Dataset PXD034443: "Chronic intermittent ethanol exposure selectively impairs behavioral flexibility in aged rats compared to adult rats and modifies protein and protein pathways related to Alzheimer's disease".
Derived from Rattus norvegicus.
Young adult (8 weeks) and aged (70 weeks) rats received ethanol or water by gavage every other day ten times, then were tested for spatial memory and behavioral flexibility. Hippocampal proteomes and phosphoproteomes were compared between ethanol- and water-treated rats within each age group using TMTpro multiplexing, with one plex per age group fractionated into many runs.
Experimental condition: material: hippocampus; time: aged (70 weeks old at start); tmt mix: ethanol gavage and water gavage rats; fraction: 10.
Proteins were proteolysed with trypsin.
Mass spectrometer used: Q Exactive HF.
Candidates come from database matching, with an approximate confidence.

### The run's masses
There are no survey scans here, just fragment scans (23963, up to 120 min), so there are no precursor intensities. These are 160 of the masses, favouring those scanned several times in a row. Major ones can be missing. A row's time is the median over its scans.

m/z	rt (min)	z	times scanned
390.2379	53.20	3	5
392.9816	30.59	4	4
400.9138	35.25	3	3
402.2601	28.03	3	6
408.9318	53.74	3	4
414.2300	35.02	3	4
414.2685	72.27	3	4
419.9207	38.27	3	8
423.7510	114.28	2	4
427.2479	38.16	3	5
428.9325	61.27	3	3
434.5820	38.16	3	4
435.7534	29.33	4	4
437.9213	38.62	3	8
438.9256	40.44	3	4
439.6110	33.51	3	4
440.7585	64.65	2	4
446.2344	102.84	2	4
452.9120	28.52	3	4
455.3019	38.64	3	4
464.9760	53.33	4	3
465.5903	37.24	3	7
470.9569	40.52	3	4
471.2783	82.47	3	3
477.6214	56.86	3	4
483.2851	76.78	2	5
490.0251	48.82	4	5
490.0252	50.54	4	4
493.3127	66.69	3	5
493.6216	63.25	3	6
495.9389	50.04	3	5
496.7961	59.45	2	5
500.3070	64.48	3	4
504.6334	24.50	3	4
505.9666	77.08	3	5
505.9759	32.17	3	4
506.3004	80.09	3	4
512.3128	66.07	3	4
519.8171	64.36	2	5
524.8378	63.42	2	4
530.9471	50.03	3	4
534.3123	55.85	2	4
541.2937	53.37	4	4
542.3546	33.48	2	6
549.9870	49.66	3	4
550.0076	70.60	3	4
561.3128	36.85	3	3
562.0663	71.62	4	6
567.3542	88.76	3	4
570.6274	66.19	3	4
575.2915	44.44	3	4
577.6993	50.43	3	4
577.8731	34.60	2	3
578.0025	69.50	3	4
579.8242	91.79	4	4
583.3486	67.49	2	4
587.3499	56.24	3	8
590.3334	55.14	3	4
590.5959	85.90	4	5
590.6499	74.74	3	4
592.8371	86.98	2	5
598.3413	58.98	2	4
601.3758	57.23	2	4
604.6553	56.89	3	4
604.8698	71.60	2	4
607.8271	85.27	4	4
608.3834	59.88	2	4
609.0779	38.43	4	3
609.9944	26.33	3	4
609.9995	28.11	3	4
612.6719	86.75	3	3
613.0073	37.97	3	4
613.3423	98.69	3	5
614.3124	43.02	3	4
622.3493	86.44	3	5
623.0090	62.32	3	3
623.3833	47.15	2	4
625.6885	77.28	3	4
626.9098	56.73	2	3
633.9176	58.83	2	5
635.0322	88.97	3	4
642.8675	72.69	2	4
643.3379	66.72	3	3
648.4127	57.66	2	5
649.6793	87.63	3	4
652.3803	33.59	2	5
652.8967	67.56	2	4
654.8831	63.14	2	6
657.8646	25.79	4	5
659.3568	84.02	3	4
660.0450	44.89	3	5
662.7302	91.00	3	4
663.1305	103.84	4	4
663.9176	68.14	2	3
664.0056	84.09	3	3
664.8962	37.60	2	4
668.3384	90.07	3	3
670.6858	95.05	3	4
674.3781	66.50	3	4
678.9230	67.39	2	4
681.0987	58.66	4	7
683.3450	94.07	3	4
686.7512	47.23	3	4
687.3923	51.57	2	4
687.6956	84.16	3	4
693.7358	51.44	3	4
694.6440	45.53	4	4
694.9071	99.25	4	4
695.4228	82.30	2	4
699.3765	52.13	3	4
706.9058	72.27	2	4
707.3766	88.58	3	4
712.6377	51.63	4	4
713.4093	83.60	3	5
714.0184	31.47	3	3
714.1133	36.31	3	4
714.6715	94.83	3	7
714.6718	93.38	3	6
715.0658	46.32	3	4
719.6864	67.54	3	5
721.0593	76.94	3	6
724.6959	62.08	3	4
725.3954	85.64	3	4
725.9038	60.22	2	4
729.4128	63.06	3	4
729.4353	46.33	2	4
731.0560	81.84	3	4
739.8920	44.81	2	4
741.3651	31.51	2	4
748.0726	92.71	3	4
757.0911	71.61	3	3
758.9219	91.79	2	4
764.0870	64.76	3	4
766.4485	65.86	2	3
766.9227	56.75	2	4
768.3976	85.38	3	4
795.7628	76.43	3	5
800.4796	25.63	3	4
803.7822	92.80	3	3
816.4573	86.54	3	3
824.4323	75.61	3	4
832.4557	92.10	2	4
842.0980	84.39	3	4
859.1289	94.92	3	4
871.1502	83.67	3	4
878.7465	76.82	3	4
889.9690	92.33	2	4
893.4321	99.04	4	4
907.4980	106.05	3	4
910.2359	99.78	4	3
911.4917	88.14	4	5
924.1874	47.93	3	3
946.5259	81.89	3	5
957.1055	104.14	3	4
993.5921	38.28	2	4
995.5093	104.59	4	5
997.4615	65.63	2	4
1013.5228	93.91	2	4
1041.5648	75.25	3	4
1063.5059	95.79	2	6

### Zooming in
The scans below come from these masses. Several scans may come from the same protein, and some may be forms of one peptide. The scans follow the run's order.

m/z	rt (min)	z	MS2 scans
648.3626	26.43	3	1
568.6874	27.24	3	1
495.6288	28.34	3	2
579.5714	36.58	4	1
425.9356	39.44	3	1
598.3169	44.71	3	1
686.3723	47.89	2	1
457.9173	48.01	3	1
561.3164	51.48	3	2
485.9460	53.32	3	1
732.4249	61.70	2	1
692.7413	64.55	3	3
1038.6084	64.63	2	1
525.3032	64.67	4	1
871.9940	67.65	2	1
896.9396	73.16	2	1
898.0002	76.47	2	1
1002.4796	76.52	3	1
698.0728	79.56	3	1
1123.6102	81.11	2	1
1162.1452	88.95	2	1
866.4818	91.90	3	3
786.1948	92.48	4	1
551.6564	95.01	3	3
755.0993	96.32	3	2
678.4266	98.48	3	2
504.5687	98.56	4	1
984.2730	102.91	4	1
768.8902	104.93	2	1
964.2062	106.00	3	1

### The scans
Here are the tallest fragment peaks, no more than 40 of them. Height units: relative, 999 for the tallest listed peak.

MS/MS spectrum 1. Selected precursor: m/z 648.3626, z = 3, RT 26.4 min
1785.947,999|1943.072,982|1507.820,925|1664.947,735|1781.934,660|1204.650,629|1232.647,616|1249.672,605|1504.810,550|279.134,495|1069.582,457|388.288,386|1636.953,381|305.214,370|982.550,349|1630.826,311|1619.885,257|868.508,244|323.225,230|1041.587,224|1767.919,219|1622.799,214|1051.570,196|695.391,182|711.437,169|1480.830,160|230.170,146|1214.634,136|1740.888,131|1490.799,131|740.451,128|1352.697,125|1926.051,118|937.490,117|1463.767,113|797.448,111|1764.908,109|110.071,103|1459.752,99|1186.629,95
Interpretation: [+304.2071]-R[+28.0313]GGHQNSYK[+304.2071]PY [85%]
Peak assignments:
| m/z | ion |
|---|---|
| 279.134 | y(2)+ |
| 711.437 | y(3)+ |
| 740.451 | b(4)+ |
| 868.508 | b(5)+ |
| 982.550 | b(6)+ |
| 1069.582 | b(7)+ |
| 1232.647 | b(8)+ |
| 1664.947 | b(9)+ |
| 1051.570 | b(7)-H2O+ |
| 1214.634 | b(8)-H2O+ |
| 1041.587 | a(7)+ |
| 1204.650 | a(8)+ |
| 1636.953 | a(9)+ |
| 1943.072 | precursor+ |
| 797.448 | internal NSYK[+304.2071] |
| 110.071 | immonium H |
| 305.214 | intact tag |

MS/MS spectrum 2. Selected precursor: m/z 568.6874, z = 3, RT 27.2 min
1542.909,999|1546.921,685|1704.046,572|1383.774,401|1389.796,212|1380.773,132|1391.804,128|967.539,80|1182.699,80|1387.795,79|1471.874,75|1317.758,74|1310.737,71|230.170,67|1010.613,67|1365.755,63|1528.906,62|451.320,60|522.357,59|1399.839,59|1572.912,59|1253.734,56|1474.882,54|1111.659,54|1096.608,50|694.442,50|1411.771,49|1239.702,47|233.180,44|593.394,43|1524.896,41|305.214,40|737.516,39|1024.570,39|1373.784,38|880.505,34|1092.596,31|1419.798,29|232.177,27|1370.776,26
Interpretation: [+304.2071]-K[+304.2071]SGETAAK[+304.2071] [90%]
Peak assignments:
| m/z | ion |
|---|---|
| 451.320 | y(1)+ |
| 522.357 | y(2)+ |
| 593.394 | y(3)+ |
| 694.442 | y(4)+ |
| 880.505 | y(6)+ |
| 967.539 | y(7)+ |
| 737.516 | b(1)+ |
| 1010.613 | b(4)+ |
| 1111.659 | b(5)+ |
| 1182.699 | b(6)+ |
| 1253.734 | b(7)+ |
| 1704.046 | precursor+ |
| 305.214 | intact tag |

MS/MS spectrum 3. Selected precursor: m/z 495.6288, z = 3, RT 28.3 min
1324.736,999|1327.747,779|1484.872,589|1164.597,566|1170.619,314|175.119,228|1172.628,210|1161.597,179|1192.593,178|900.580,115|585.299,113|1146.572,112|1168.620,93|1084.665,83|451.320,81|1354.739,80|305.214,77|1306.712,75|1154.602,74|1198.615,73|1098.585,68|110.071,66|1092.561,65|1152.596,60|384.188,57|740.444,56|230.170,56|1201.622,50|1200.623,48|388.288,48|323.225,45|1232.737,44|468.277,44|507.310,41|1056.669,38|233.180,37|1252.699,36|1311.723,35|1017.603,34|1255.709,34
Interpretation: [+304.2071]-YK[+304.2071]PSPER [90%]
Peak assignments:
| m/z | ion |
|---|---|
| 175.119 | y(1)+ |
| 585.299 | y(5)+ |
| 1017.603 | y(6)+ |
| 468.277 | b(1)+ |
| 900.580 | b(2)+ |
| 1084.665 | b(4)+ |
| 384.188 | y(3)-NH3+ |
| 1056.669 | a(4)+ |
| 1484.872 | precursor+ |
| 305.214 | intact tag |

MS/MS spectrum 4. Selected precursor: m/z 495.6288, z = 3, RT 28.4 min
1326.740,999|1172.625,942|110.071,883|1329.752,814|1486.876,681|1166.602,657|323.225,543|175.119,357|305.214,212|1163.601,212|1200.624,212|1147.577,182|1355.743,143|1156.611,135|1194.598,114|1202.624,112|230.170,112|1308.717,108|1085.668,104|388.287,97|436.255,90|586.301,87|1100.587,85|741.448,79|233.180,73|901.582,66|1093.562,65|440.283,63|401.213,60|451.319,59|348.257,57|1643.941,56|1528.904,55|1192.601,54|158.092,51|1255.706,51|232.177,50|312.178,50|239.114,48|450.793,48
Interpretation: [+304.2071]-YK[+304.2071]PSPER [90%]
Peak assignments:
| m/z | ion |
|---|---|
| 175.119 | y(1)+ |
| 401.213 | y(3)+ |
| 450.793 | b(2)++ |
| 158.092 | y(1)-NH3+ |
| 440.283 | a(1)+ |
| 305.214 | intact tag |

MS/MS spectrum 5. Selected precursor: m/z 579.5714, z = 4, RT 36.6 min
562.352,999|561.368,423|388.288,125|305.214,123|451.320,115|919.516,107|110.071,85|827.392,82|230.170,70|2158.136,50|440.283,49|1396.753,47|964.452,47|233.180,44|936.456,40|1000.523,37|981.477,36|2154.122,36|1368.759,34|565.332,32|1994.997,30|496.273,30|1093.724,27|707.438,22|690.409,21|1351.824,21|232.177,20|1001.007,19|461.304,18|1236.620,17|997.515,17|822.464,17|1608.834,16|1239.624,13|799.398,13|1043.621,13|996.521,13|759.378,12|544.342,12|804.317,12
Interpretation: unassigned

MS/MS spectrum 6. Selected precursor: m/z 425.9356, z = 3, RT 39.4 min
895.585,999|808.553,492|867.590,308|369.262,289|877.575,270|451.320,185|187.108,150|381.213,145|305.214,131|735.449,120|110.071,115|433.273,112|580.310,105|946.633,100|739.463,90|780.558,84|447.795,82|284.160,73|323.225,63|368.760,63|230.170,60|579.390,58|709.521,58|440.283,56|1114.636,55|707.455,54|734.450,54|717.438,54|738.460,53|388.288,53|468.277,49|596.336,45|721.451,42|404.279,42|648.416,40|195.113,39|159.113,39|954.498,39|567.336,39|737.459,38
Interpretation: [+304.2071]-K[+304.2071]ASPPS[-18.0106]V [85%]
Peak assignments:
| m/z | ion |
|---|---|
| 187.108 | y(2)+ |
| 284.160 | y(3)+ |
| 381.213 | y(4)+ |
| 369.262 | b(1)++ |
| 808.553 | b(2)+ |
| 895.585 | b(3)+ |
| 877.575 | b(3)-H2O+ |
| 709.521 | a(1)+ |
| 780.558 | a(2)+ |
| 867.590 | a(3)+ |
| 195.113 | internal PP |
| 305.214 | intact tag |

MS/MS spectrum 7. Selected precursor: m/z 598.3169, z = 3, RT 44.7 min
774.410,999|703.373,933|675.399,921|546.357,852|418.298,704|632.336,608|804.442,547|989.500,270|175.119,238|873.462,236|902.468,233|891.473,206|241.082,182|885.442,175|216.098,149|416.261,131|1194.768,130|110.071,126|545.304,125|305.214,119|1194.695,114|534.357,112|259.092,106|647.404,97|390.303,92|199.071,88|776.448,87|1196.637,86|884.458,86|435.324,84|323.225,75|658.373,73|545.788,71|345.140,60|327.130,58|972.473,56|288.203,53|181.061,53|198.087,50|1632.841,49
Interpretation: [+304.2071]-LQEESQAASEQLR [99%]
Peak assignments:
| m/z | ion |
|---|---|
| 175.119 | y(1)+ |
| 288.203 | y(2)+ |
| 416.261 | y(3)+ |
| 545.304 | y(4)+ |
| 632.336 | y(5)+ |
| 703.373 | y(6)+ |
| 774.410 | y(7)+ |
| 902.468 | y(8)+ |
| 989.500 | y(9)+ |
| 418.298 | b(1)+ |
| 546.357 | b(2)+ |
| 675.399 | b(3)+ |
| 804.442 | b(4)+ |
| 891.473 | b(5)+ |
| 884.458 | y(8)-H2O+ |
| 885.442 | y(8)-NH3+ |
| 972.473 | y(9)-NH3+ |
| 658.373 | b(3)-NH3+ |
| 873.462 | b(5)-H2O+ |
| 390.303 | a(1)+ |
| 647.404 | a(3)+ |
| 776.448 | a(4)+ |
| 198.087 | internal SQ-H2O |
| 216.098 | internal SQ |
| 241.082 | internal EE-H2O |
| 259.092 | internal EE |
| 327.130 | internal ESQ-H2O |
| 345.140 | internal ESQ |
| 305.214 | intact tag |

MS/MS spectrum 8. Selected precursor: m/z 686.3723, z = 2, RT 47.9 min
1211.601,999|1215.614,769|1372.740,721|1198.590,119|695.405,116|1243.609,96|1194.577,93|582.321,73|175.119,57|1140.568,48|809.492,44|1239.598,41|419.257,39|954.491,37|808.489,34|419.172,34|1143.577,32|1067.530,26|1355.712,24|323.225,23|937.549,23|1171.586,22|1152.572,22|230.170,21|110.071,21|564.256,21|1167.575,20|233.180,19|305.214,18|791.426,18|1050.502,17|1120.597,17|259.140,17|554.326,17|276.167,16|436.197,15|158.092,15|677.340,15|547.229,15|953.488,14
Interpretation: [+304.2071]-NYLLQC[+57.0215]TR [90%]
Peak assignments:
| m/z | ion |
|---|---|
| 175.119 | y(1)+ |
| 276.167 | y(2)+ |
| 436.197 | y(3)+ |
| 564.256 | y(4)+ |
| 677.340 | y(5)+ |
| 953.488 | y(7)+ |
| 419.257 | b(1)+ |
| 582.321 | b(2)+ |
| 695.405 | b(3)+ |
| 808.489 | b(4)+ |
| 158.092 | y(1)-NH3+ |
| 259.140 | y(2)-NH3+ |
| 419.172 | y(3)-NH3+ |
| 547.229 | y(4)-NH3+ |
| 554.326 | a(2)+ |
| 305.214 | intact tag |

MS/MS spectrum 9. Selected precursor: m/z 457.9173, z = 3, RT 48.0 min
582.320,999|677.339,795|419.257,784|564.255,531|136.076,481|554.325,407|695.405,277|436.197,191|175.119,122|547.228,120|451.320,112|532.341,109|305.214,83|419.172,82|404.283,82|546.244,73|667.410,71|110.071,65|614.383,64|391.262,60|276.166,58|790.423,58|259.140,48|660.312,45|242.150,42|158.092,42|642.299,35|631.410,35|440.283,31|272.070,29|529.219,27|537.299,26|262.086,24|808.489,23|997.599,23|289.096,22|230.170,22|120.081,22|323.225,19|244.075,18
The same neutral mass as scan 8, in a different charge state and at about the same time. Shared peaks include that scan's b(2)+, b(3)+, b(4)+, y(1)+, y(2)+, y(3)+, y(4)+ and y(5)+.
Interpretation: [+304.2071]-NYLLQC[+57.0215]TR [99%]
Peak assignments:
| m/z | ion |
|---|---|
| 175.119 | y(1)+ |
| 276.166 | y(2)+ |
| 436.197 | y(3)+ |
| 564.255 | y(4)+ |
| 677.339 | y(5)+ |
| 790.423 | y(6)+ |
| 419.257 | b(1)+ |
| 582.320 | b(2)+ |
| 695.405 | b(3)+ |
| 808.489 | b(4)+ |
| 158.092 | y(1)-NH3+ |
| 259.140 | y(2)-NH3+ |
| 419.172 | y(3)-NH3+ |
| 546.244 | y(4)-H2O+ |
| 547.228 | y(4)-NH3+ |
| 660.312 | y(5)-NH3+ |
| 391.262 | a(1)+ |
| 554.325 | a(2)+ |
| 667.410 | a(3)+ |
| 242.150 | internal LQ |
| 244.075 | internal C[+57.0215]T-H2O |
| 262.086 | internal C[+57.0215]T |
| 289.096 | internal QC[+57.0215] |
| 136.076 | immonium Y |
| 305.214 | intact tag |

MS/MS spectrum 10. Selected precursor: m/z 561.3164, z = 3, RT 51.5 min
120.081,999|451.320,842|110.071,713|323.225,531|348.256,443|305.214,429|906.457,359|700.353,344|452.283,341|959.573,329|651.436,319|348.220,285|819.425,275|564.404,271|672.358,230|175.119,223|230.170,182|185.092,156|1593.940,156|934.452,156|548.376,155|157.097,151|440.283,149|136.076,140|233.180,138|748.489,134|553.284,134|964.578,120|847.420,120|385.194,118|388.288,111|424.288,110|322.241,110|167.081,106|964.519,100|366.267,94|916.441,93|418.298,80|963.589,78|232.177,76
Interpretation: NNRPAFFSPSLK[+304.2071] [99%]
Peak assignments:
| m/z | ion |
|---|---|
| 451.320 | y(1)+ |
| 564.404 | y(2)+ |
| 651.436 | y(3)+ |
| 748.489 | y(4)+ |
| 385.194 | b(3)+ |
| 553.284 | b(5)+ |
| 700.353 | b(6)+ |
| 847.420 | b(7)+ |
| 934.452 | b(8)+ |
| 964.578 | y(6)-H2O+ |
| 916.441 | b(8)-H2O+ |
| 672.358 | a(6)+ |
| 819.425 | a(7)+ |
| 906.457 | a(8)+ |
| 120.081 | immonium F |
| 305.214 | intact tag |

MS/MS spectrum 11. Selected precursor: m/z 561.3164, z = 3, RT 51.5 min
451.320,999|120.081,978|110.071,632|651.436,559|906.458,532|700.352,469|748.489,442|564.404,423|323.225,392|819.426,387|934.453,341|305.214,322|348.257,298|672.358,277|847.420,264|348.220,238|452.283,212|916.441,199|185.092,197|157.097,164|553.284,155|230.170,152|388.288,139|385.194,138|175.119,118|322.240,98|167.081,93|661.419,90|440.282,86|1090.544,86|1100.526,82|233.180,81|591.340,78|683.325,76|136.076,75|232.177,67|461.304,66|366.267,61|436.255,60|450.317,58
Same precursor as scan 10 and at about the same time. The peaks in common include that scan's b(5)+, b(6)+, b(7)+, b(8)+, y(1)+, y(2)+, y(3)+ and y(4)+.
Interpretation: NNRPAFFSPSLK[+304.2071] [99%]
Peak assignments:
| m/z | ion |
|---|---|
| 451.320 | y(1)+ |
| 564.404 | y(2)+ |
| 651.436 | y(3)+ |
| 748.489 | y(4)+ |
| 385.194 | b(3)+ |
| 553.284 | b(5)+ |
| 700.352 | b(6)+ |
| 847.420 | b(7)+ |
| 934.453 | b(8)+ |
| 683.325 | b(6)-NH3+ |
| 916.441 | b(8)-H2O+ |
| 1100.526 | b(10)-H2O+ |
| 672.358 | a(6)+ |
| 819.426 | a(7)+ |
| 906.458 | a(8)+ |
| 157.097 | internal SP-CO |
| 167.081 | internal SP-H2O |
| 185.092 | internal SP |
| 120.081 | immonium F |
| 305.214 | intact tag |

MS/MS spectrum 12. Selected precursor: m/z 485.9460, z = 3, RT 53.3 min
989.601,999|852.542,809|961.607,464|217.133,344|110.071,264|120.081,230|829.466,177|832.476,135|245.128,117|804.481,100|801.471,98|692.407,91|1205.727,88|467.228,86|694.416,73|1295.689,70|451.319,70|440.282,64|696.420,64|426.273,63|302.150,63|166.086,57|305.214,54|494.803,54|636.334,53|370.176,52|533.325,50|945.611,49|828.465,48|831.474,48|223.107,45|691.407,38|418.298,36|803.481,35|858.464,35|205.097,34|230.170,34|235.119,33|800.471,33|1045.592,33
Interpretation: [+304.2071]-K[+304.2071]DHPFGF [98%]
Peak assignments:
| m/z | ion |
|---|---|
| 166.086 | y(1)+ |
| 223.107 | y(2)+ |
| 370.176 | y(3)+ |
| 467.228 | y(4)+ |
| 852.542 | b(2)+ |
| 989.601 | b(3)+ |
| 205.097 | y(2)-H2O+ |
| 961.607 | a(3)+ |
| 217.133 | internal PF-CO |
| 235.119 | internal HP |
| 245.128 | internal PF |
| 302.150 | internal PFG |
| 110.071 | immonium H |
| 120.081 | immonium F |
| 305.214 | intact tag |

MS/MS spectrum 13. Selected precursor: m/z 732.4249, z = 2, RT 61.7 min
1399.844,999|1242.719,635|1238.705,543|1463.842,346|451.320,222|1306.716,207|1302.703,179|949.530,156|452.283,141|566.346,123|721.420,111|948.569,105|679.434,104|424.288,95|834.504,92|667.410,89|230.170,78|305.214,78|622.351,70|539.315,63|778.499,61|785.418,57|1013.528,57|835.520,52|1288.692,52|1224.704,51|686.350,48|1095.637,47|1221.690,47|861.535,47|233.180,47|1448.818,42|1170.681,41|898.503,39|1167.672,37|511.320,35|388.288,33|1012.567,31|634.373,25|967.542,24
Interpretation: [+304.2071]-FSM[+15.9949]VIDK[+304.2071] [99%]
Peak assignments:
| m/z | ion |
|---|---|
| 451.320 | y(1)+ |
| 566.346 | y(2)+ |
| 679.434 | y(3)+ |
| 778.499 | y(4)+ |
| 1012.567 | y(6)+ |
| 452.283 | b(1)+ |
| 539.315 | b(2)+ |
| 686.350 | b(3)+ |
| 785.418 | b(4)+ |
| 898.503 | b(5)+ |
| 1013.528 | b(6)+ |
| 861.535 | y(5)-CH4SO+ |
| 948.569 | y(6)-CH4SO+ |
| 622.351 | b(3)-CH4SO+ |
| 721.420 | b(4)-CH4SO+ |
| 834.504 | b(5)-CH4SO+ |
| 949.530 | b(6)-CH4SO+ |
| 424.288 | a(1)+ |
| 511.320 | a(2)+ |
| 1463.842 | precursor+ |
| 305.214 | intact tag |

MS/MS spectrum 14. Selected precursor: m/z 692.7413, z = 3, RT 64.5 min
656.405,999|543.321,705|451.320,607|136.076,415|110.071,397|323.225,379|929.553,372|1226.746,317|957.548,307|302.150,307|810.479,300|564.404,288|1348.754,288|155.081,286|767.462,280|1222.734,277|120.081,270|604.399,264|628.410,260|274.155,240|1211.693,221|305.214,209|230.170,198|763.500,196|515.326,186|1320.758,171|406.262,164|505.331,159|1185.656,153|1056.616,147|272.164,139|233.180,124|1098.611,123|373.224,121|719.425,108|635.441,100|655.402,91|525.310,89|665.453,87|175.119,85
Interpretation: [+304.2071]-THLPGFVEQAGALK[+304.2071] [99%]
Peak assignments:
| m/z | ion |
|---|---|
| 451.320 | y(1)+ |
| 564.404 | y(2)+ |
| 635.441 | y(3)+ |
| 763.500 | y(5)+ |
| 406.262 | b(1)+ |
| 543.321 | b(2)+ |
| 272.164 | b(2)++ |
| 656.405 | b(3)+ |
| 810.479 | b(5)+ |
| 957.548 | b(6)+ |
| 1056.616 | b(7)+ |
| 1185.656 | b(8)+ |
| 525.310 | b(2)-H2O+ |
| 515.326 | a(2)+ |
| 628.410 | a(3)+ |
| 929.553 | a(6)+ |
| 155.081 | internal PG |
| 302.150 | internal PGF |
| 110.071 | immonium H |
| 120.081 | immonium F |
| 305.214 | intact tag |

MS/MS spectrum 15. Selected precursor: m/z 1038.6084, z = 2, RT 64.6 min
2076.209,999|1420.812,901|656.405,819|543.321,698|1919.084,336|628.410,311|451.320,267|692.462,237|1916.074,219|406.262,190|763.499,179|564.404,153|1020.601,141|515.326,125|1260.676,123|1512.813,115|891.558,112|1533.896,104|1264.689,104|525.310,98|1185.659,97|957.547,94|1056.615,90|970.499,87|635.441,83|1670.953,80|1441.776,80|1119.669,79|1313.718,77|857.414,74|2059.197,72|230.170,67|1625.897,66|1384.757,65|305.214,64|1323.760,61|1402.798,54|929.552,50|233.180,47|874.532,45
The same neutral mass as scan 14, in a different charge state and at about the same time. The peaks in common include scan 14's b(3)+, b(6)+, b(7)+, b(8)+, y(1)+, y(2)+, y(3)+ and y(5)+.
Interpretation: [+304.2071]-THLPGFVEQAGALK[+304.2071] [99%]
Peak assignments:
| m/z | ion |
|---|---|
| 451.320 | y(1)+ |
| 564.404 | y(2)+ |
| 635.441 | y(3)+ |
| 692.462 | y(4)+ |
| 763.499 | y(5)+ |
| 891.558 | y(6)+ |
| 1020.601 | y(7)+ |
| 1119.669 | y(8)+ |
| 1323.760 | y(10)+ |
| 1420.812 | y(11)+ |
| 1533.896 | y(12)+ |
| 1670.953 | y(13)+ |
| 406.262 | b(1)+ |
| 543.321 | b(2)+ |
| 656.405 | b(3)+ |
| 957.547 | b(6)+ |
| 1056.615 | b(7)+ |
| 1185.659 | b(8)+ |
| 1313.718 | b(9)+ |
| 1384.757 | b(10)+ |
| 1441.776 | b(11)+ |
| 1512.813 | b(12)+ |
| 1625.897 | b(13)+ |
| 874.532 | y(6)-NH3+ |
| 1402.798 | y(11)-H2O+ |
| 525.310 | b(2)-H2O+ |
| 515.326 | a(2)+ |
| 628.410 | a(3)+ |
| 929.552 | a(6)+ |
| 2076.209 | precursor+ |
| 305.214 | intact tag |

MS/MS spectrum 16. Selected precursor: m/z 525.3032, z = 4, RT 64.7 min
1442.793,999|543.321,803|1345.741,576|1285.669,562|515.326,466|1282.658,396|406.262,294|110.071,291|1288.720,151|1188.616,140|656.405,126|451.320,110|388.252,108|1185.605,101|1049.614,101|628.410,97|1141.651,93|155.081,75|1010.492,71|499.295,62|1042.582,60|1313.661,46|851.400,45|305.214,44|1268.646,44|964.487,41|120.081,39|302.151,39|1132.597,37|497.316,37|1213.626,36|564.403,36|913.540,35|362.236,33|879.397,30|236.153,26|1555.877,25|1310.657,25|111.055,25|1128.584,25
Compared with scan 15, the neutral mass is about 21.98 Da heavier. Shared peaks include that scan's b(1)+, b(2)+, b(3)+, y(1)+ and y(2)+. Shifted by that mass: that scan's y(7)+ to 1042.582, y(8)+ to 1141.651, y(10)+ to 1345.741, y(11)+ to 1442.793, y(12)+ to 1555.877.
Interpretation: [+304.2071]-THLPGFVEQAGALK[+304.2071] and a sodium ion in place of a proton (+21.982 Da), position not fixed by the fragments [90%]
Peak assignments:
| m/z | ion |
|---|---|
| 451.320 | y(1)+ |
| 564.403 | y(2)+ |
| 1042.582 | y(7)+ |
| 1141.651 | y(8)+ |
| 1288.720 | y(9)+ |
| 1345.741 | y(10)+ |
| 1442.793 | y(11)+ |
| 1555.877 | y(12)+ |
| 406.262 | b(1)+ |
| 543.321 | b(2)+ |
| 656.405 | b(3)+ |
| 515.326 | a(2)+ |
| 628.410 | a(3)+ |
| 155.081 | internal PG |
| 302.151 | internal PGF |
| 110.071 | immonium H |
| 120.081 | immonium F |
| 305.214 | intact tag |

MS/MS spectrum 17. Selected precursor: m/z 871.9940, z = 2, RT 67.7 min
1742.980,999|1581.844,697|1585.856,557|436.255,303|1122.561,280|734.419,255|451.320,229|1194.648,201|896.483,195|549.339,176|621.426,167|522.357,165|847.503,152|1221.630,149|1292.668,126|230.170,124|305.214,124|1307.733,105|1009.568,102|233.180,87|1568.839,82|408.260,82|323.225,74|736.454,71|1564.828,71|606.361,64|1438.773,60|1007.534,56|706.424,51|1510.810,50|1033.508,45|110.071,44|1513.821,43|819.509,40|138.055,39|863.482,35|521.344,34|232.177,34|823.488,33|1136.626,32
Interpretation: [+304.2071]-MIGQIC[+57.0215]DVAK[+304.2071] [99%]
Peak assignments:
| m/z | ion |
|---|---|
| 451.320 | y(1)+ |
| 522.357 | y(2)+ |
| 621.426 | y(3)+ |
| 736.454 | y(4)+ |
| 896.483 | y(5)+ |
| 1009.568 | y(6)+ |
| 1194.648 | y(8)+ |
| 1307.733 | y(9)+ |
| 436.255 | b(1)+ |
| 549.339 | b(2)+ |
| 606.361 | b(3)+ |
| 734.419 | b(4)+ |
| 847.503 | b(5)+ |
| 1007.534 | b(6)+ |
| 1122.561 | b(7)+ |
| 1221.630 | b(8)+ |
| 1292.668 | b(9)+ |
| 408.260 | a(1)+ |
| 521.344 | a(2)+ |
| 706.424 | a(4)+ |
| 819.509 | a(5)+ |
| 863.482 | precursor-NH3++ |
| 1742.980 | precursor+ |
| 305.214 | intact tag |

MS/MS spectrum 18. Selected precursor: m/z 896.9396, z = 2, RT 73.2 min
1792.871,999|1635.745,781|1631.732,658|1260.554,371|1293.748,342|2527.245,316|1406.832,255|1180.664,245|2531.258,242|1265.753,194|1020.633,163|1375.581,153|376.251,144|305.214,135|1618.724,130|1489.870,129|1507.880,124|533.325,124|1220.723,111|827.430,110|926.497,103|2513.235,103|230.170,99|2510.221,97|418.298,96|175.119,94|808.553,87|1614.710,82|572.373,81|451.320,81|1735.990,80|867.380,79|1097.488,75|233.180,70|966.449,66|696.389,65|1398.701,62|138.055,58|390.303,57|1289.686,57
Interpretation: [+304.2071]-LDYMVTC[+57.0215]AVC[+57.0215]TR [99%]
Peak assignments:
| m/z | ion |
|---|---|
| 175.119 | y(1)+ |
| 867.380 | y(7)+ |
| 966.449 | y(8)+ |
| 1097.488 | y(9)+ |
| 1260.554 | y(10)+ |
| 1375.581 | y(11)+ |
| 418.298 | b(1)+ |
| 533.325 | b(2)+ |
| 696.389 | b(3)+ |
| 827.430 | b(4)+ |
| 926.497 | b(5)+ |
| 390.303 | a(1)+ |
| 1792.871 | precursor+ |
| 305.214 | intact tag |

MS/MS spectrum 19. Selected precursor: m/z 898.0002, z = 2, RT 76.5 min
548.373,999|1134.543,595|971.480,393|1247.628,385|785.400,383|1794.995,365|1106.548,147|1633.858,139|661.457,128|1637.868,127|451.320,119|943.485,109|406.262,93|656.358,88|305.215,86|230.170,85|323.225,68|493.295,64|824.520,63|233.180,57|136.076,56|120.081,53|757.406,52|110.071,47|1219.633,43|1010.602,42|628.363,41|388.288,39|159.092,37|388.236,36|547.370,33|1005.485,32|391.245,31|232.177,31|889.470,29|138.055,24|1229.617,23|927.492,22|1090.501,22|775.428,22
Interpretation: [+304.2071]-TSYEWYIPK[+304.2071] [99%]
Peak assignments:
| m/z | ion |
|---|---|
| 451.320 | y(1)+ |
| 548.373 | y(2)+ |
| 661.457 | y(3)+ |
| 824.520 | y(4)+ |
| 1010.602 | y(5)+ |
| 406.262 | b(1)+ |
| 493.295 | b(2)+ |
| 656.358 | b(3)+ |
| 785.400 | b(4)+ |
| 971.480 | b(5)+ |
| 1134.543 | b(6)+ |
| 1247.628 | b(7)+ |
| 1229.617 | b(7)-H2O+ |
| 628.363 | a(3)+ |
| 757.406 | a(4)+ |
| 943.485 | a(5)+ |
| 1106.548 | a(6)+ |
| 1219.633 | a(7)+ |
| 1794.995 | precursor+ |
| 136.076 | immonium Y |
| 159.092 | immonium W |
| 305.215 | intact tag |

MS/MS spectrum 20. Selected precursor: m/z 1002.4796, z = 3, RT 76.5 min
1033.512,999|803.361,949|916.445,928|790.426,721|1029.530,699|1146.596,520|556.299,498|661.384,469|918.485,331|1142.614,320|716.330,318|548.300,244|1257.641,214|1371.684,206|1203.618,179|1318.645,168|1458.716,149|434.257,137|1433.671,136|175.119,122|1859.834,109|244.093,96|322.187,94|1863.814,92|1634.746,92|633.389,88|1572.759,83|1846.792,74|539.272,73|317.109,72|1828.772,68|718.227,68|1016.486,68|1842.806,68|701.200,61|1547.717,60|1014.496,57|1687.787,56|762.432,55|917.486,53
Interpretation: [+304.2071]-ENLEQDLGDDNSNDLLLSC[+57.0215]PHFR [99%]
Peak assignments:
| m/z | ion |
|---|---|
| 175.119 | y(1)+ |
| 322.187 | y(2)+ |
| 556.299 | y(4)+ |
| 716.330 | y(5)+ |
| 803.361 | y(6)+ |
| 916.445 | y(7)+ |
| 1029.530 | y(8)+ |
| 1142.614 | y(9)+ |
| 1257.641 | y(10)+ |
| 1371.684 | y(11)+ |
| 1458.716 | y(12)+ |
| 1572.759 | y(13)+ |
| 1687.787 | y(14)+ |
| 1859.834 | y(16)+ |
| 434.257 | b(1)+ |
| 548.300 | b(2)+ |
| 661.384 | b(3)+ |
| 790.426 | b(4)+ |
| 918.485 | b(5)+ |
| 1033.512 | b(6)+ |
| 1146.596 | b(7)+ |
| 1203.618 | b(8)+ |
| 1318.645 | b(9)+ |
| 1433.671 | b(10)+ |
| 1547.717 | b(11)+ |
| 1634.746 | b(12)+ |
| 1863.814 | b(14)+ |
| 539.272 | y(4)-NH3+ |
| 1842.806 | y(16)-NH3+ |
| 1016.486 | b(6)-NH3+ |
| 1846.792 | b(14)-NH3+ |
| 633.389 | a(3)+ |
| 762.432 | a(4)+ |
| 244.093 | internal QD |
| 317.109 | internal DNS |

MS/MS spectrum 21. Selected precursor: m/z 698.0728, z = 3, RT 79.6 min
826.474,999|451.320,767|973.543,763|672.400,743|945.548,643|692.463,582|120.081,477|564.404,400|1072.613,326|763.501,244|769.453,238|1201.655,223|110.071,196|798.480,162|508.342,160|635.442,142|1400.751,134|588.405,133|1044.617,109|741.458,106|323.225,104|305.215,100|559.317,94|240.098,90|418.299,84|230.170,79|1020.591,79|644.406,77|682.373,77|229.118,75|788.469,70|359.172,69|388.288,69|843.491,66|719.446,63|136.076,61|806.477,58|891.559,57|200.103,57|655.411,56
Compared with scan 15, the neutral mass is about 15.99 Da heavier. Recurring here: scan 15's y(1)+, y(2)+, y(3)+, y(4)+, y(5)+ and y(6)+. Moved by the same mass: that scan's b(2)+ to 559.317, b(3)+ to 672.400, b(6)+ to 973.543, b(7)+ to 1072.613, b(8)+ to 1201.655.
Interpretation: [+304.2071]-TH[+15.9949]LPGFVEQAGALK[+304.2071] [75%]
Peak assignments:
| m/z | ion |
|---|---|
| 451.320 | y(1)+ |
| 564.404 | y(2)+ |
| 635.442 | y(3)+ |
| 692.463 | y(4)+ |
| 763.501 | y(5)+ |
| 891.559 | y(6)+ |
| 559.317 | b(2)+ |
| 672.400 | b(3)+ |
| 769.453 | b(4)+ |
| 826.474 | b(5)+ |
| 973.543 | b(6)+ |
| 1072.613 | b(7)+ |
| 1201.655 | b(8)+ |
| 1400.751 | b(10)+ |
| 644.406 | a(3)+ |
| 741.458 | a(4)+ |
| 798.480 | a(5)+ |
| 945.548 | a(6)+ |
| 1044.617 | a(7)+ |
| 200.103 | internal QA |
| 229.118 | internal VE |
| 110.071 | immonium H |
| 120.081 | immonium F |
| 305.215 | intact tag |

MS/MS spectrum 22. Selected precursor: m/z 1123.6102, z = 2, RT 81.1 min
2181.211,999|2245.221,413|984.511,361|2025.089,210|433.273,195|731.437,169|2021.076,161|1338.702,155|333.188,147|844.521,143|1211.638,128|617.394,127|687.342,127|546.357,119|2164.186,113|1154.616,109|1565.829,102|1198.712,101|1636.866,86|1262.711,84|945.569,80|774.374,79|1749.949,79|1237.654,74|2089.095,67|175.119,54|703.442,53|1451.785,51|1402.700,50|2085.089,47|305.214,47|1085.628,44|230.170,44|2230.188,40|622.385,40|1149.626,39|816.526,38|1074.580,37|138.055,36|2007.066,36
Interpretation: [+304.2071]-QLANITM[+15.9949]GLPLSPAADSAR [99%]
Peak assignments:
| m/z | ion |
|---|---|
| 175.119 | y(1)+ |
| 333.188 | y(3)+ |
| 687.342 | y(7)+ |
| 774.374 | y(8)+ |
| 984.511 | y(10)+ |
| 1154.616 | y(12)+ |
| 1402.700 | y(14)+ |
| 433.273 | b(1)+ |
| 546.357 | b(2)+ |
| 617.394 | b(3)+ |
| 731.437 | b(4)+ |
| 844.521 | b(5)+ |
| 945.569 | b(6)+ |
| 1149.626 | b(8)+ |
| 1262.711 | b(9)+ |
| 1237.654 | y(13)-CH4SO+ |
| 1338.702 | y(14)-CH4SO+ |
| 1451.785 | y(15)-CH4SO+ |
| 1565.829 | y(16)-CH4SO+ |
| 1636.866 | y(17)-CH4SO+ |
| 1749.949 | y(18)-CH4SO+ |
| 1085.628 | b(8)-CH4SO+ |
| 1198.712 | b(9)-CH4SO+ |
| 703.442 | a(4)+ |
| 816.526 | a(5)+ |
| 305.214 | intact tag |

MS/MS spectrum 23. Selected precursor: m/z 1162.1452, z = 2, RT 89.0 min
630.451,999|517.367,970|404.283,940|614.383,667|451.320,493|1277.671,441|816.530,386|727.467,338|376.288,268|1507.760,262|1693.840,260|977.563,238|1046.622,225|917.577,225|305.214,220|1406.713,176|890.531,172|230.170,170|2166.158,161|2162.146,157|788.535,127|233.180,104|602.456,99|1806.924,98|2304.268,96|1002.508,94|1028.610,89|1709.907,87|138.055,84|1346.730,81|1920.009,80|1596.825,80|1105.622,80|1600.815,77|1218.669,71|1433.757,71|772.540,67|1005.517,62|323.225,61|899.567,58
Interpretation: [+304.2071]-VIIWTEN[+0.9840]GQSYIYK[+304.2071] [80%]
Peak assignments:
| m/z | ion |
|---|---|
| 451.320 | y(1)+ |
| 614.383 | y(2)+ |
| 727.467 | y(3)+ |
| 890.531 | y(4)+ |
| 977.563 | y(5)+ |
| 1105.622 | y(6)+ |
| 1277.671 | y(8)+ |
| 1406.713 | y(9)+ |
| 1507.760 | y(10)+ |
| 1693.840 | y(11)+ |
| 1806.924 | y(12)+ |
| 1920.009 | y(13)+ |
| 404.283 | b(1)+ |
| 517.367 | b(2)+ |
| 630.451 | b(3)+ |
| 816.530 | b(4)+ |
| 917.577 | b(5)+ |
| 1046.622 | b(6)+ |
| 1218.669 | b(8)+ |
| 1346.730 | b(9)+ |
| 1433.757 | b(10)+ |
| 1596.825 | b(11)+ |
| 1709.907 | b(12)+ |
| 899.567 | b(5)-H2O+ |
| 1028.610 | b(6)-H2O+ |
| 376.288 | a(1)+ |
| 602.456 | a(3)+ |
| 788.535 | a(4)+ |
| 305.214 | intact tag |

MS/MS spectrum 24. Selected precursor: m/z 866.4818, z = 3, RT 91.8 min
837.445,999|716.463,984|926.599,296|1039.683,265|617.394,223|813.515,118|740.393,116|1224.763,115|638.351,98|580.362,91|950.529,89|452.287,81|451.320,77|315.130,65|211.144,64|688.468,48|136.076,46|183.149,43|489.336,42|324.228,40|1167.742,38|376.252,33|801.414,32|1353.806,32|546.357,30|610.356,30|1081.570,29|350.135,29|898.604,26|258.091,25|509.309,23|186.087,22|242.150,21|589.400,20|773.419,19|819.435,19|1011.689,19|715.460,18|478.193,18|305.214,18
Interpretation: [+304.2071]-AIGAVPLIQGEYMIPC[+57.0215]EK[+304.2071] [99%]
Peak assignments:
| m/z | ion |
|---|---|
| 451.320 | y(1)+ |
| 580.362 | y(2)+ |
| 740.393 | y(3)+ |
| 837.445 | y(4)+ |
| 950.529 | y(5)+ |
| 1081.570 | y(6)+ |
| 376.252 | b(1)+ |
| 489.336 | b(2)+ |
| 546.357 | b(3)+ |
| 617.394 | b(4)+ |
| 716.463 | b(5)+ |
| 813.515 | b(6)+ |
| 926.599 | b(7)+ |
| 1039.683 | b(8)+ |
| 1167.742 | b(9)+ |
| 1224.763 | b(10)+ |
| 1353.806 | b(11)+ |
| 819.435 | y(4)-H2O+ |
| 589.400 | a(4)+ |
| 688.468 | a(5)+ |
| 898.604 | a(7)+ |
| 1011.689 | a(8)+ |
| 183.149 | internal PL-CO |
| 186.087 | internal QG |
| 211.144 | internal PL |
| 242.150 | internal IQ |
| 258.091 | internal PC[+57.0215] |
| 315.130 | internal QGE |
| 324.228 | internal PLI |
| 350.135 | internal GEY |
| 452.287 | internal PLIQ |
| 478.193 | internal QGEY |
| 509.309 | internal PLIQG |
| 638.351 | internal PLIQGE |
| 136.076 | immonium Y |
| 305.214 | intact tag |

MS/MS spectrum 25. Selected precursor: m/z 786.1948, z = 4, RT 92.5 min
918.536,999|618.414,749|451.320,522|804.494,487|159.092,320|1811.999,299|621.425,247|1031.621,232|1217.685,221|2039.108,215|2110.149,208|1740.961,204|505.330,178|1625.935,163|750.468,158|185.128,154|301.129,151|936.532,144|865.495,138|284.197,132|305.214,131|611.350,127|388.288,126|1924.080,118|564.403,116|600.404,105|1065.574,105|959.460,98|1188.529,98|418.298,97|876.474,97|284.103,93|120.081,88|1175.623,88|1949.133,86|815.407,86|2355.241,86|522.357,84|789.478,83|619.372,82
Interpretation: [+304.2071]-LSIWNIADIADK[+304.2071]QEAN[+0.9840]EGLK[+304.2071] [99%]
Peak assignments:
| m/z | ion |
|---|---|
| 451.320 | y(1)+ |
| 564.403 | y(2)+ |
| 621.425 | y(3)+ |
| 750.468 | y(4)+ |
| 865.495 | y(5)+ |
| 936.532 | y(6)+ |
| 1065.574 | y(7)+ |
| 1625.935 | y(9)+ |
| 1740.961 | y(10)+ |
| 1811.999 | y(11)+ |
| 418.298 | b(1)+ |
| 505.330 | b(2)+ |
| 618.414 | b(3)+ |
| 804.494 | b(4)+ |
| 918.536 | b(5)+ |
| 1031.621 | b(6)+ |
| 1217.685 | b(8)+ |
| 1949.133 | b(12)+ |
| 1175.623 | y(8)-H2O+ |
| 600.404 | b(3)-H2O+ |
| 185.128 | internal IA |
| 301.129 | internal WN |
| 619.372 | internal ADK[+304.2071] |
| 159.092 | immonium W |
| 305.214 | intact tag |

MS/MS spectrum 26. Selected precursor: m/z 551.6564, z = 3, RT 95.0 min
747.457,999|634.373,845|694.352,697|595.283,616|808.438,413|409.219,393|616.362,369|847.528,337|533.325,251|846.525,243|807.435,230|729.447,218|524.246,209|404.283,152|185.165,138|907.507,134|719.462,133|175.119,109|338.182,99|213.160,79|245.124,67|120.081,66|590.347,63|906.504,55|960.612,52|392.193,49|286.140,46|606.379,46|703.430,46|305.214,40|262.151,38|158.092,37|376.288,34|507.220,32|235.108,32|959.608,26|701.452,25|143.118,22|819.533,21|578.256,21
Interpretation: [+304.2071]-VETLVLVADFSR [99%]
Peak assignments:
| m/z | ion |
|---|---|
| 175.119 | y(1)+ |
| 262.151 | y(2)+ |
| 409.219 | y(3)+ |
| 524.246 | y(4)+ |
| 595.283 | y(5)+ |
| 694.352 | y(6)+ |
| 807.435 | y(7)+ |
| 906.504 | y(8)+ |
| 404.283 | b(1)+ |
| 533.325 | b(2)+ |
| 634.373 | b(3)+ |
| 747.457 | b(4)+ |
| 846.525 | b(5)+ |
| 959.608 | b(6)+ |
| 158.092 | y(1)-NH3+ |
| 245.124 | y(2)-NH3+ |
| 392.193 | y(3)-NH3+ |
| 507.220 | y(4)-NH3+ |
| 578.256 | y(5)-NH3+ |
| 616.362 | b(3)-H2O+ |
| 729.447 | b(4)-H2O+ |
| 376.288 | a(1)+ |
| 606.379 | a(3)+ |
| 719.462 | a(4)+ |
| 185.165 | internal LV-CO |
| 213.160 | internal LV |
| 235.108 | internal FS |
| 286.140 | internal VAD |
| 120.081 | immonium F |
| 305.214 | intact tag |

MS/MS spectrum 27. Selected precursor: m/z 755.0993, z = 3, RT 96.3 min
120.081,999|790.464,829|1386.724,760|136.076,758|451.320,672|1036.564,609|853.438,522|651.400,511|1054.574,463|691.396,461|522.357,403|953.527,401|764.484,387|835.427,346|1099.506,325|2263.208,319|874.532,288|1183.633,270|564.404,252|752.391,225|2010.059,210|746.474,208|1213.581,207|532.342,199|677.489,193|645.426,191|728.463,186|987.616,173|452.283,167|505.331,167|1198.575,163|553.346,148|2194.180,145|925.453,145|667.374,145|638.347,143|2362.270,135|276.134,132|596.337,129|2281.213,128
Interpretation: [+304.2071]-LSADVYTFNALIEAK[+304.2071] [99%]
Peak assignments:
| m/z | ion |
|---|---|
| 451.320 | y(1)+ |
| 522.357 | y(2)+ |
| 651.400 | y(3)+ |
| 764.484 | y(4)+ |
| 505.331 | b(2)+ |
| 691.396 | b(4)+ |
| 790.464 | b(5)+ |
| 953.527 | b(6)+ |
| 1054.574 | b(7)+ |
| 1386.724 | b(10)+ |
| 746.474 | y(4)-H2O+ |
| 1036.564 | b(7)-H2O+ |
| 1183.633 | b(8)-H2O+ |
| 120.081 | immonium F |
| 136.076 | immonium Y |

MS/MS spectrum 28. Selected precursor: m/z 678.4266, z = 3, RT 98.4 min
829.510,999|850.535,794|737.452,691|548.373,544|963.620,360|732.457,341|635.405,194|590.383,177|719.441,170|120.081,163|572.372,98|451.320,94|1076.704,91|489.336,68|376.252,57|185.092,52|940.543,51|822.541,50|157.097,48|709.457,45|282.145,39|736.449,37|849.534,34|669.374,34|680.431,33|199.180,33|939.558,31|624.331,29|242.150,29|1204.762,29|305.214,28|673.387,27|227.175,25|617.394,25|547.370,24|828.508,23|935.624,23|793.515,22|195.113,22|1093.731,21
Interpretation: [+304.2071]-ALTFLLLQPPSPK[+304.2071] [99%]
Peak assignments:
| m/z | ion |
|---|---|
| 451.320 | y(1)+ |
| 548.373 | y(2)+ |
| 635.405 | y(3)+ |
| 732.457 | y(4)+ |
| 829.510 | y(5)+ |
| 376.252 | b(1)+ |
| 489.336 | b(2)+ |
| 590.383 | b(3)+ |
| 737.452 | b(4)+ |
| 850.535 | b(5)+ |
| 963.620 | b(6)+ |
| 1076.704 | b(7)+ |
| 1204.762 | b(8)+ |
| 617.394 | y(3)-H2O+ |
| 939.558 | y(6)-H2O+ |
| 940.543 | y(6)-NH3+ |
| 572.372 | b(3)-H2O+ |
| 719.441 | b(4)-H2O+ |
| 709.457 | a(4)+ |
| 822.541 | a(5)+ |
| 935.624 | a(6)+ |
| 157.097 | internal PS-CO |
| 185.092 | internal PS |
| 195.113 | internal PP |
| 199.180 | internal LL-CO |
| 227.175 | internal LL |
| 242.150 | internal LQ |
| 282.145 | internal PPS |
| 120.081 | immonium F |
| 305.214 | intact tag |

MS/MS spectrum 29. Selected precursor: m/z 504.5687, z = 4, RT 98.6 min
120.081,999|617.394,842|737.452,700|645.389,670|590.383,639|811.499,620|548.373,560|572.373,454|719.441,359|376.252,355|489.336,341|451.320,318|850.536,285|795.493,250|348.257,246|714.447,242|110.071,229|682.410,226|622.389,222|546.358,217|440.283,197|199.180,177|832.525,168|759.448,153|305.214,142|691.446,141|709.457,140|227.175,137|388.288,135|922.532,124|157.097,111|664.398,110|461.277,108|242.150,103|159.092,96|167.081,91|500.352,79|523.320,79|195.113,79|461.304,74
Compared with scan 28, the neutral mass is about 18.01 Da lighter. Shared peaks include that scan's b(1)+, b(2)+, b(3)+, b(4)+, b(5)+, y(1)+ and y(2)+. Moved by the same mass: scan 28's y(3)+ to 617.394, y(4)+ to 714.447, y(5)+ to 811.499.
Interpretation: [+304.2071]-ALTFLLLQPPS[-18.0106]PK[+304.2071] [90%]
Peak assignments:
| m/z | ion |
|---|---|
| 451.320 | y(1)+ |
| 548.373 | y(2)+ |
| 617.394 | y(3)+ |
| 714.447 | y(4)+ |
| 811.499 | y(5)+ |
| 376.252 | b(1)+ |
| 489.336 | b(2)+ |
| 590.383 | b(3)+ |
| 737.452 | b(4)+ |
| 850.536 | b(5)+ |
| 922.532 | y(6)-NH3+ |
| 461.277 | y(6)-H2O++ |
| 572.373 | b(3)-H2O+ |
| 719.441 | b(4)-H2O+ |
| 832.525 | b(5)-H2O+ |
| 348.257 | a(1)+ |
| 709.457 | a(4)+ |
| 167.081 | internal PS[-18.0106] |
| 195.113 | internal PP |
| 199.180 | internal LL-CO |
| 227.175 | internal LL |
| 242.150 | internal LQ |
| 120.081 | immonium F |
| 305.214 | intact tag |

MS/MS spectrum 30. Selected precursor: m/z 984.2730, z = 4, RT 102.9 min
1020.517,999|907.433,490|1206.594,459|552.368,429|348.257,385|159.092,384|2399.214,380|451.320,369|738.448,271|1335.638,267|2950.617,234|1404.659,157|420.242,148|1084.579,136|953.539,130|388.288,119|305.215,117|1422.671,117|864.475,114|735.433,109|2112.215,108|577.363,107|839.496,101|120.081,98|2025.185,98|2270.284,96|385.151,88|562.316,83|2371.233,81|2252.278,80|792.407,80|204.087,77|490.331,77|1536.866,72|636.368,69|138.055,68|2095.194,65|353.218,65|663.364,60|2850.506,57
Interpretation: [+304.2071]-N[+0.9840]AATEDLWESLESASGK[+304.2071]PIAAVMNTWTK[+304.2071] [99%]
Peak assignments:
| m/z | ion |
|---|---|
| 451.320 | y(1)+ |
| 552.368 | y(2)+ |
| 738.448 | y(3)+ |
| 839.496 | y(4)+ |
| 953.539 | y(5)+ |
| 1084.579 | y(6)+ |
| 2025.185 | y(13)+ |
| 2112.215 | y(14)+ |
| 2270.284 | y(16)+ |
| 420.242 | b(1)+ |
| 562.316 | b(3)+ |
| 663.364 | b(4)+ |
| 792.407 | b(5)+ |
| 907.433 | b(6)+ |
| 1020.517 | b(7)+ |
| 1206.594 | b(8)+ |
| 1335.638 | b(9)+ |
| 1422.671 | b(10)+ |
| 2399.214 | b(17)+ |
| 2850.506 | b(22)+ |
| 2095.194 | y(14)-NH3+ |
| 2252.278 | y(16)-H2O+ |
| 1404.659 | b(10)-H2O+ |
| 2371.233 | a(17)+ |
| 353.218 | internal PIAA |
| 490.331 | internal GK[+304.2071] |
| 577.363 | internal SGK[+304.2071] |
| 159.092 | immonium W |
| 305.215 | intact tag |

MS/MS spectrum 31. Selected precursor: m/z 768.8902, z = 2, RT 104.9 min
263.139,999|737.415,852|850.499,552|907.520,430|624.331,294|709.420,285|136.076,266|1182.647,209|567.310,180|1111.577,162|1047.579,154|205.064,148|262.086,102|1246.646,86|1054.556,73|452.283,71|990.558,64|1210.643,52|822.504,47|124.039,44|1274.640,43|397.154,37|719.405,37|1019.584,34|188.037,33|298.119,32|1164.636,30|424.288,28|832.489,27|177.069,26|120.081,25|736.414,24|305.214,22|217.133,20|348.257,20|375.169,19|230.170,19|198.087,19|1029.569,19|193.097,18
Interpretation: [+304.2071]-FDGILGM[+15.9949]GYPF [99%]
Peak assignments:
| m/z | ion |
|---|---|
| 263.139 | y(2)+ |
| 452.283 | b(1)+ |
| 567.310 | b(2)+ |
| 624.331 | b(3)+ |
| 737.415 | b(4)+ |
| 850.499 | b(5)+ |
| 907.520 | b(6)+ |
| 1054.556 | b(7)+ |
| 1111.577 | b(8)+ |
| 1274.640 | b(9)+ |
| 719.405 | b(4)-H2O+ |
| 832.489 | b(5)-H2O+ |
| 990.558 | b(7)-CH4SO+ |
| 1047.579 | b(8)-CH4SO+ |
| 1210.643 | b(9)-CH4SO+ |
| 424.288 | a(1)+ |
| 709.420 | a(4)+ |
| 822.504 | a(5)+ |
| 1246.646 | a(9)+ |
| 177.069 | internal GM[+15.9949]-CO |
| 205.064 | internal GM[+15.9949] |
| 262.086 | internal GM[+15.9949]G |
| 375.169 | internal LGM[+15.9949]G |
| 120.081 | immonium F |
| 136.076 | immonium Y |
| 305.214 | intact tag |

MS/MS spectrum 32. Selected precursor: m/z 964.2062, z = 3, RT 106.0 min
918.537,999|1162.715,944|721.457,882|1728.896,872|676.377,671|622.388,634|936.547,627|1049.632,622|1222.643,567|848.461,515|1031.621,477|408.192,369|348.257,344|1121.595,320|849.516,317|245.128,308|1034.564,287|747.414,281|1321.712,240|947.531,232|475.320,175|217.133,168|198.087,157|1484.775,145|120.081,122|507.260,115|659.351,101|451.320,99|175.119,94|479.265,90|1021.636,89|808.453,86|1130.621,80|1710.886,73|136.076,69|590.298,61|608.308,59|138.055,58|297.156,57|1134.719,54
Interpretation: [+304.2071]-GIFVQSLIPFYVTSSVTAPGSFLR [99%]
Peak assignments:
| m/z | ion |
|---|---|
| 175.119 | y(1)+ |
| 676.377 | y(6)+ |
| 747.414 | y(7)+ |
| 848.461 | y(8)+ |
| 947.531 | y(9)+ |
| 1034.564 | y(10)+ |
| 1121.595 | y(11)+ |
| 1222.643 | y(12)+ |
| 1321.712 | y(13)+ |
| 1484.775 | y(14)+ |
| 1728.896 | y(16)+ |
| 475.320 | b(2)+ |
| 622.388 | b(3)+ |
| 721.457 | b(4)+ |
| 849.516 | b(5)+ |
| 936.547 | b(6)+ |
| 1049.632 | b(7)+ |
| 1162.715 | b(8)+ |
| 659.351 | y(6)-NH3+ |
| 1710.886 | y(16)-H2O+ |
| 918.537 | b(6)-H2O+ |
| 1031.621 | b(7)-H2O+ |
| 1021.636 | a(7)+ |
| 1134.719 | a(8)+ |
| 217.133 | internal PF-CO |
| 245.128 | internal PF |
| 408.192 | internal PFY |
| 507.260 | internal PFYV |
| 608.308 | internal PFYVT |
| 120.081 | immonium F |
| 136.076 | immonium Y |

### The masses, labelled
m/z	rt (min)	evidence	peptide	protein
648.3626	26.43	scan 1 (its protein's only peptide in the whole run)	[+304.2071]-R[+28.0313]GGHQNSYK[+304.2071]PY	Hnrnpd (rests on one peptide)
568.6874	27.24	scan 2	[+304.2071]-K[+304.2071]SGETAAK[+304.2071]	Ptcd3
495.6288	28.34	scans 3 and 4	[+304.2071]-YK[+304.2071]PSPER	Sipa1l3
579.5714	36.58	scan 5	unknown	-
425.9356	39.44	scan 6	[+304.2071]-K[+304.2071]ASPPS[-18.0106]V	Npepps
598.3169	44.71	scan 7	[+304.2071]-LQEESQAASEQLR	Sipa1l3
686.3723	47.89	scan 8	[+304.2071]-NYLLQC[+57.0215]TR	Vps35
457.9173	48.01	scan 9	[+304.2071]-NYLLQC[+57.0215]TR	Vps35
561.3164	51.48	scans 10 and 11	NNRPAFFSPSLK[+304.2071]	Uncharacterized protein KIAA0930 homolog (Q4G008)
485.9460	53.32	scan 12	[+304.2071]-K[+304.2071]DHPFGF	Ube2i
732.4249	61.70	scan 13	[+304.2071]-FSM[+15.9949]VIDK[+304.2071]	Prdx5
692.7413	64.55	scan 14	[+304.2071]-THLPGFVEQAGALK[+304.2071]	Prdx5
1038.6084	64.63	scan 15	[+304.2071]-THLPGFVEQAGALK[+304.2071]	Prdx5
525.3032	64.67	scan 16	[+304.2071]-THLPGFVEQAGALK[+304.2071] + a sodium ion in place of a proton (+21.982 Da) (site open)	Prdx5
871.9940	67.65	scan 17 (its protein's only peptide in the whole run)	[+304.2071]-MIGQIC[+57.0215]DVAK[+304.2071]	Tsc2 (rests on one peptide)
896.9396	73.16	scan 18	[+304.2071]-LDYMVTC[+57.0215]AVC[+57.0215]TR	Uncharacterized protein KIAA0930 homolog (Q4G008)
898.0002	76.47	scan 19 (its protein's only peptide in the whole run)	[+304.2071]-TSYEWYIPK[+304.2071]	Trappc11 (rests on one peptide)
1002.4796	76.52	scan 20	[+304.2071]-ENLEQDLGDDNSNDLLLSC[+57.0215]PHFR	Sipa1l3
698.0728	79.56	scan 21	[+304.2071]-TH[+15.9949]LPGFVEQAGALK[+304.2071] (uncertain)	Prdx5, if the peptide is right
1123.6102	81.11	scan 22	[+304.2071]-QLANITM[+15.9949]GLPLSPAADSAR	Wdr7
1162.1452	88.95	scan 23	[+304.2071]-VIIWTEN[+0.9840]GQSYIYK[+304.2071] (uncertain)	Wdr7, if the peptide is right
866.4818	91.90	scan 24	[+304.2071]-AIGAVPLIQGEYMIPC[+57.0215]EK[+304.2071]	Ctsd
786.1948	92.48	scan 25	[+304.2071]-LSIWNIADIADK[+304.2071]QEAN[+0.9840]EGLK[+304.2071]	Wdr7
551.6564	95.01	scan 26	[+304.2071]-VETLVLVADFSR	Hsdl1
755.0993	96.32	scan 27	[+304.2071]-LSADVYTFNALIEAK[+304.2071]	Ptcd3
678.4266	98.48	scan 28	[+304.2071]-ALTFLLLQPPSPK[+304.2071]	Wdr7
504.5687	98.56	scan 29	[+304.2071]-ALTFLLLQPPS[-18.0106]PK[+304.2071]	Wdr7
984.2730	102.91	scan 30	[+304.2071]-N[+0.9840]AATEDLWESLESASGK[+304.2071]PIAAVMNTWTK[+304.2071]	Npepps
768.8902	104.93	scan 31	[+304.2071]-FDGILGM[+15.9949]GYPF	Ctsd
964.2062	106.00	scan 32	[+304.2071]-GIFVQSLIPFYVTSSVTAPGSFLR	Hsdl1

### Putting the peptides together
- Scans 2 and 27: 2 peptides of Small ribosomal subunit protein mS39 (Ptcd3, A0A8I6ANU2). These scans cover residues 136-143 and 310-324 of its 747 residues.
- Scans 3, 4, 7 and 20: 3 peptides of Signal-induced proliferation-associated 1 like 3 (Sipa1l3, F1LYG2). These scans cover residues 402-424, 1166-1172 and 1751-1763 of its 1776 residues.
- Scans 6 and 30: 2 peptides of Aminopeptidase (Npepps, F1M9V7). These scans cover residues 473-500 and 914-920 of its 920 residues.
- Scans 10, 11 and 18: 2 peptides of Uncharacterized protein KIAA0930 homolog (Q4G008). These scans cover residues 114-125 and 297-308 of its 404 residues.
- Scans 13, 14, 15 and 16: 2 peptides of Peroxiredoxin-5, mitochondrial (Prdx5, Q9R063). These scans cover residues 102-115 and 180-186 of its 213 residues. Scan 21 may belong here too.
- Scans 22, 25, 28 and 29: 3 peptides of WD repeat-containing protein 7 (Wdr7, Q9ERH3). These scans cover residues 353-372, 1176-1188 and 1233-1251 of its 1488 residues. Scan 23 may belong here too.
- Scans 24 and 31: 2 peptides of Cathepsin D (Ctsd, P24268). These scans cover residues 190-200 and 309-326 of its 407 residues.
- Scans 26 and 32: 2 peptides of Inactive hydroxysteroid dehydrogenase-like protein 1 (Hsdl1, Q4V8B7). These scans cover residues 117-128 and 240-263 of its 330 residues.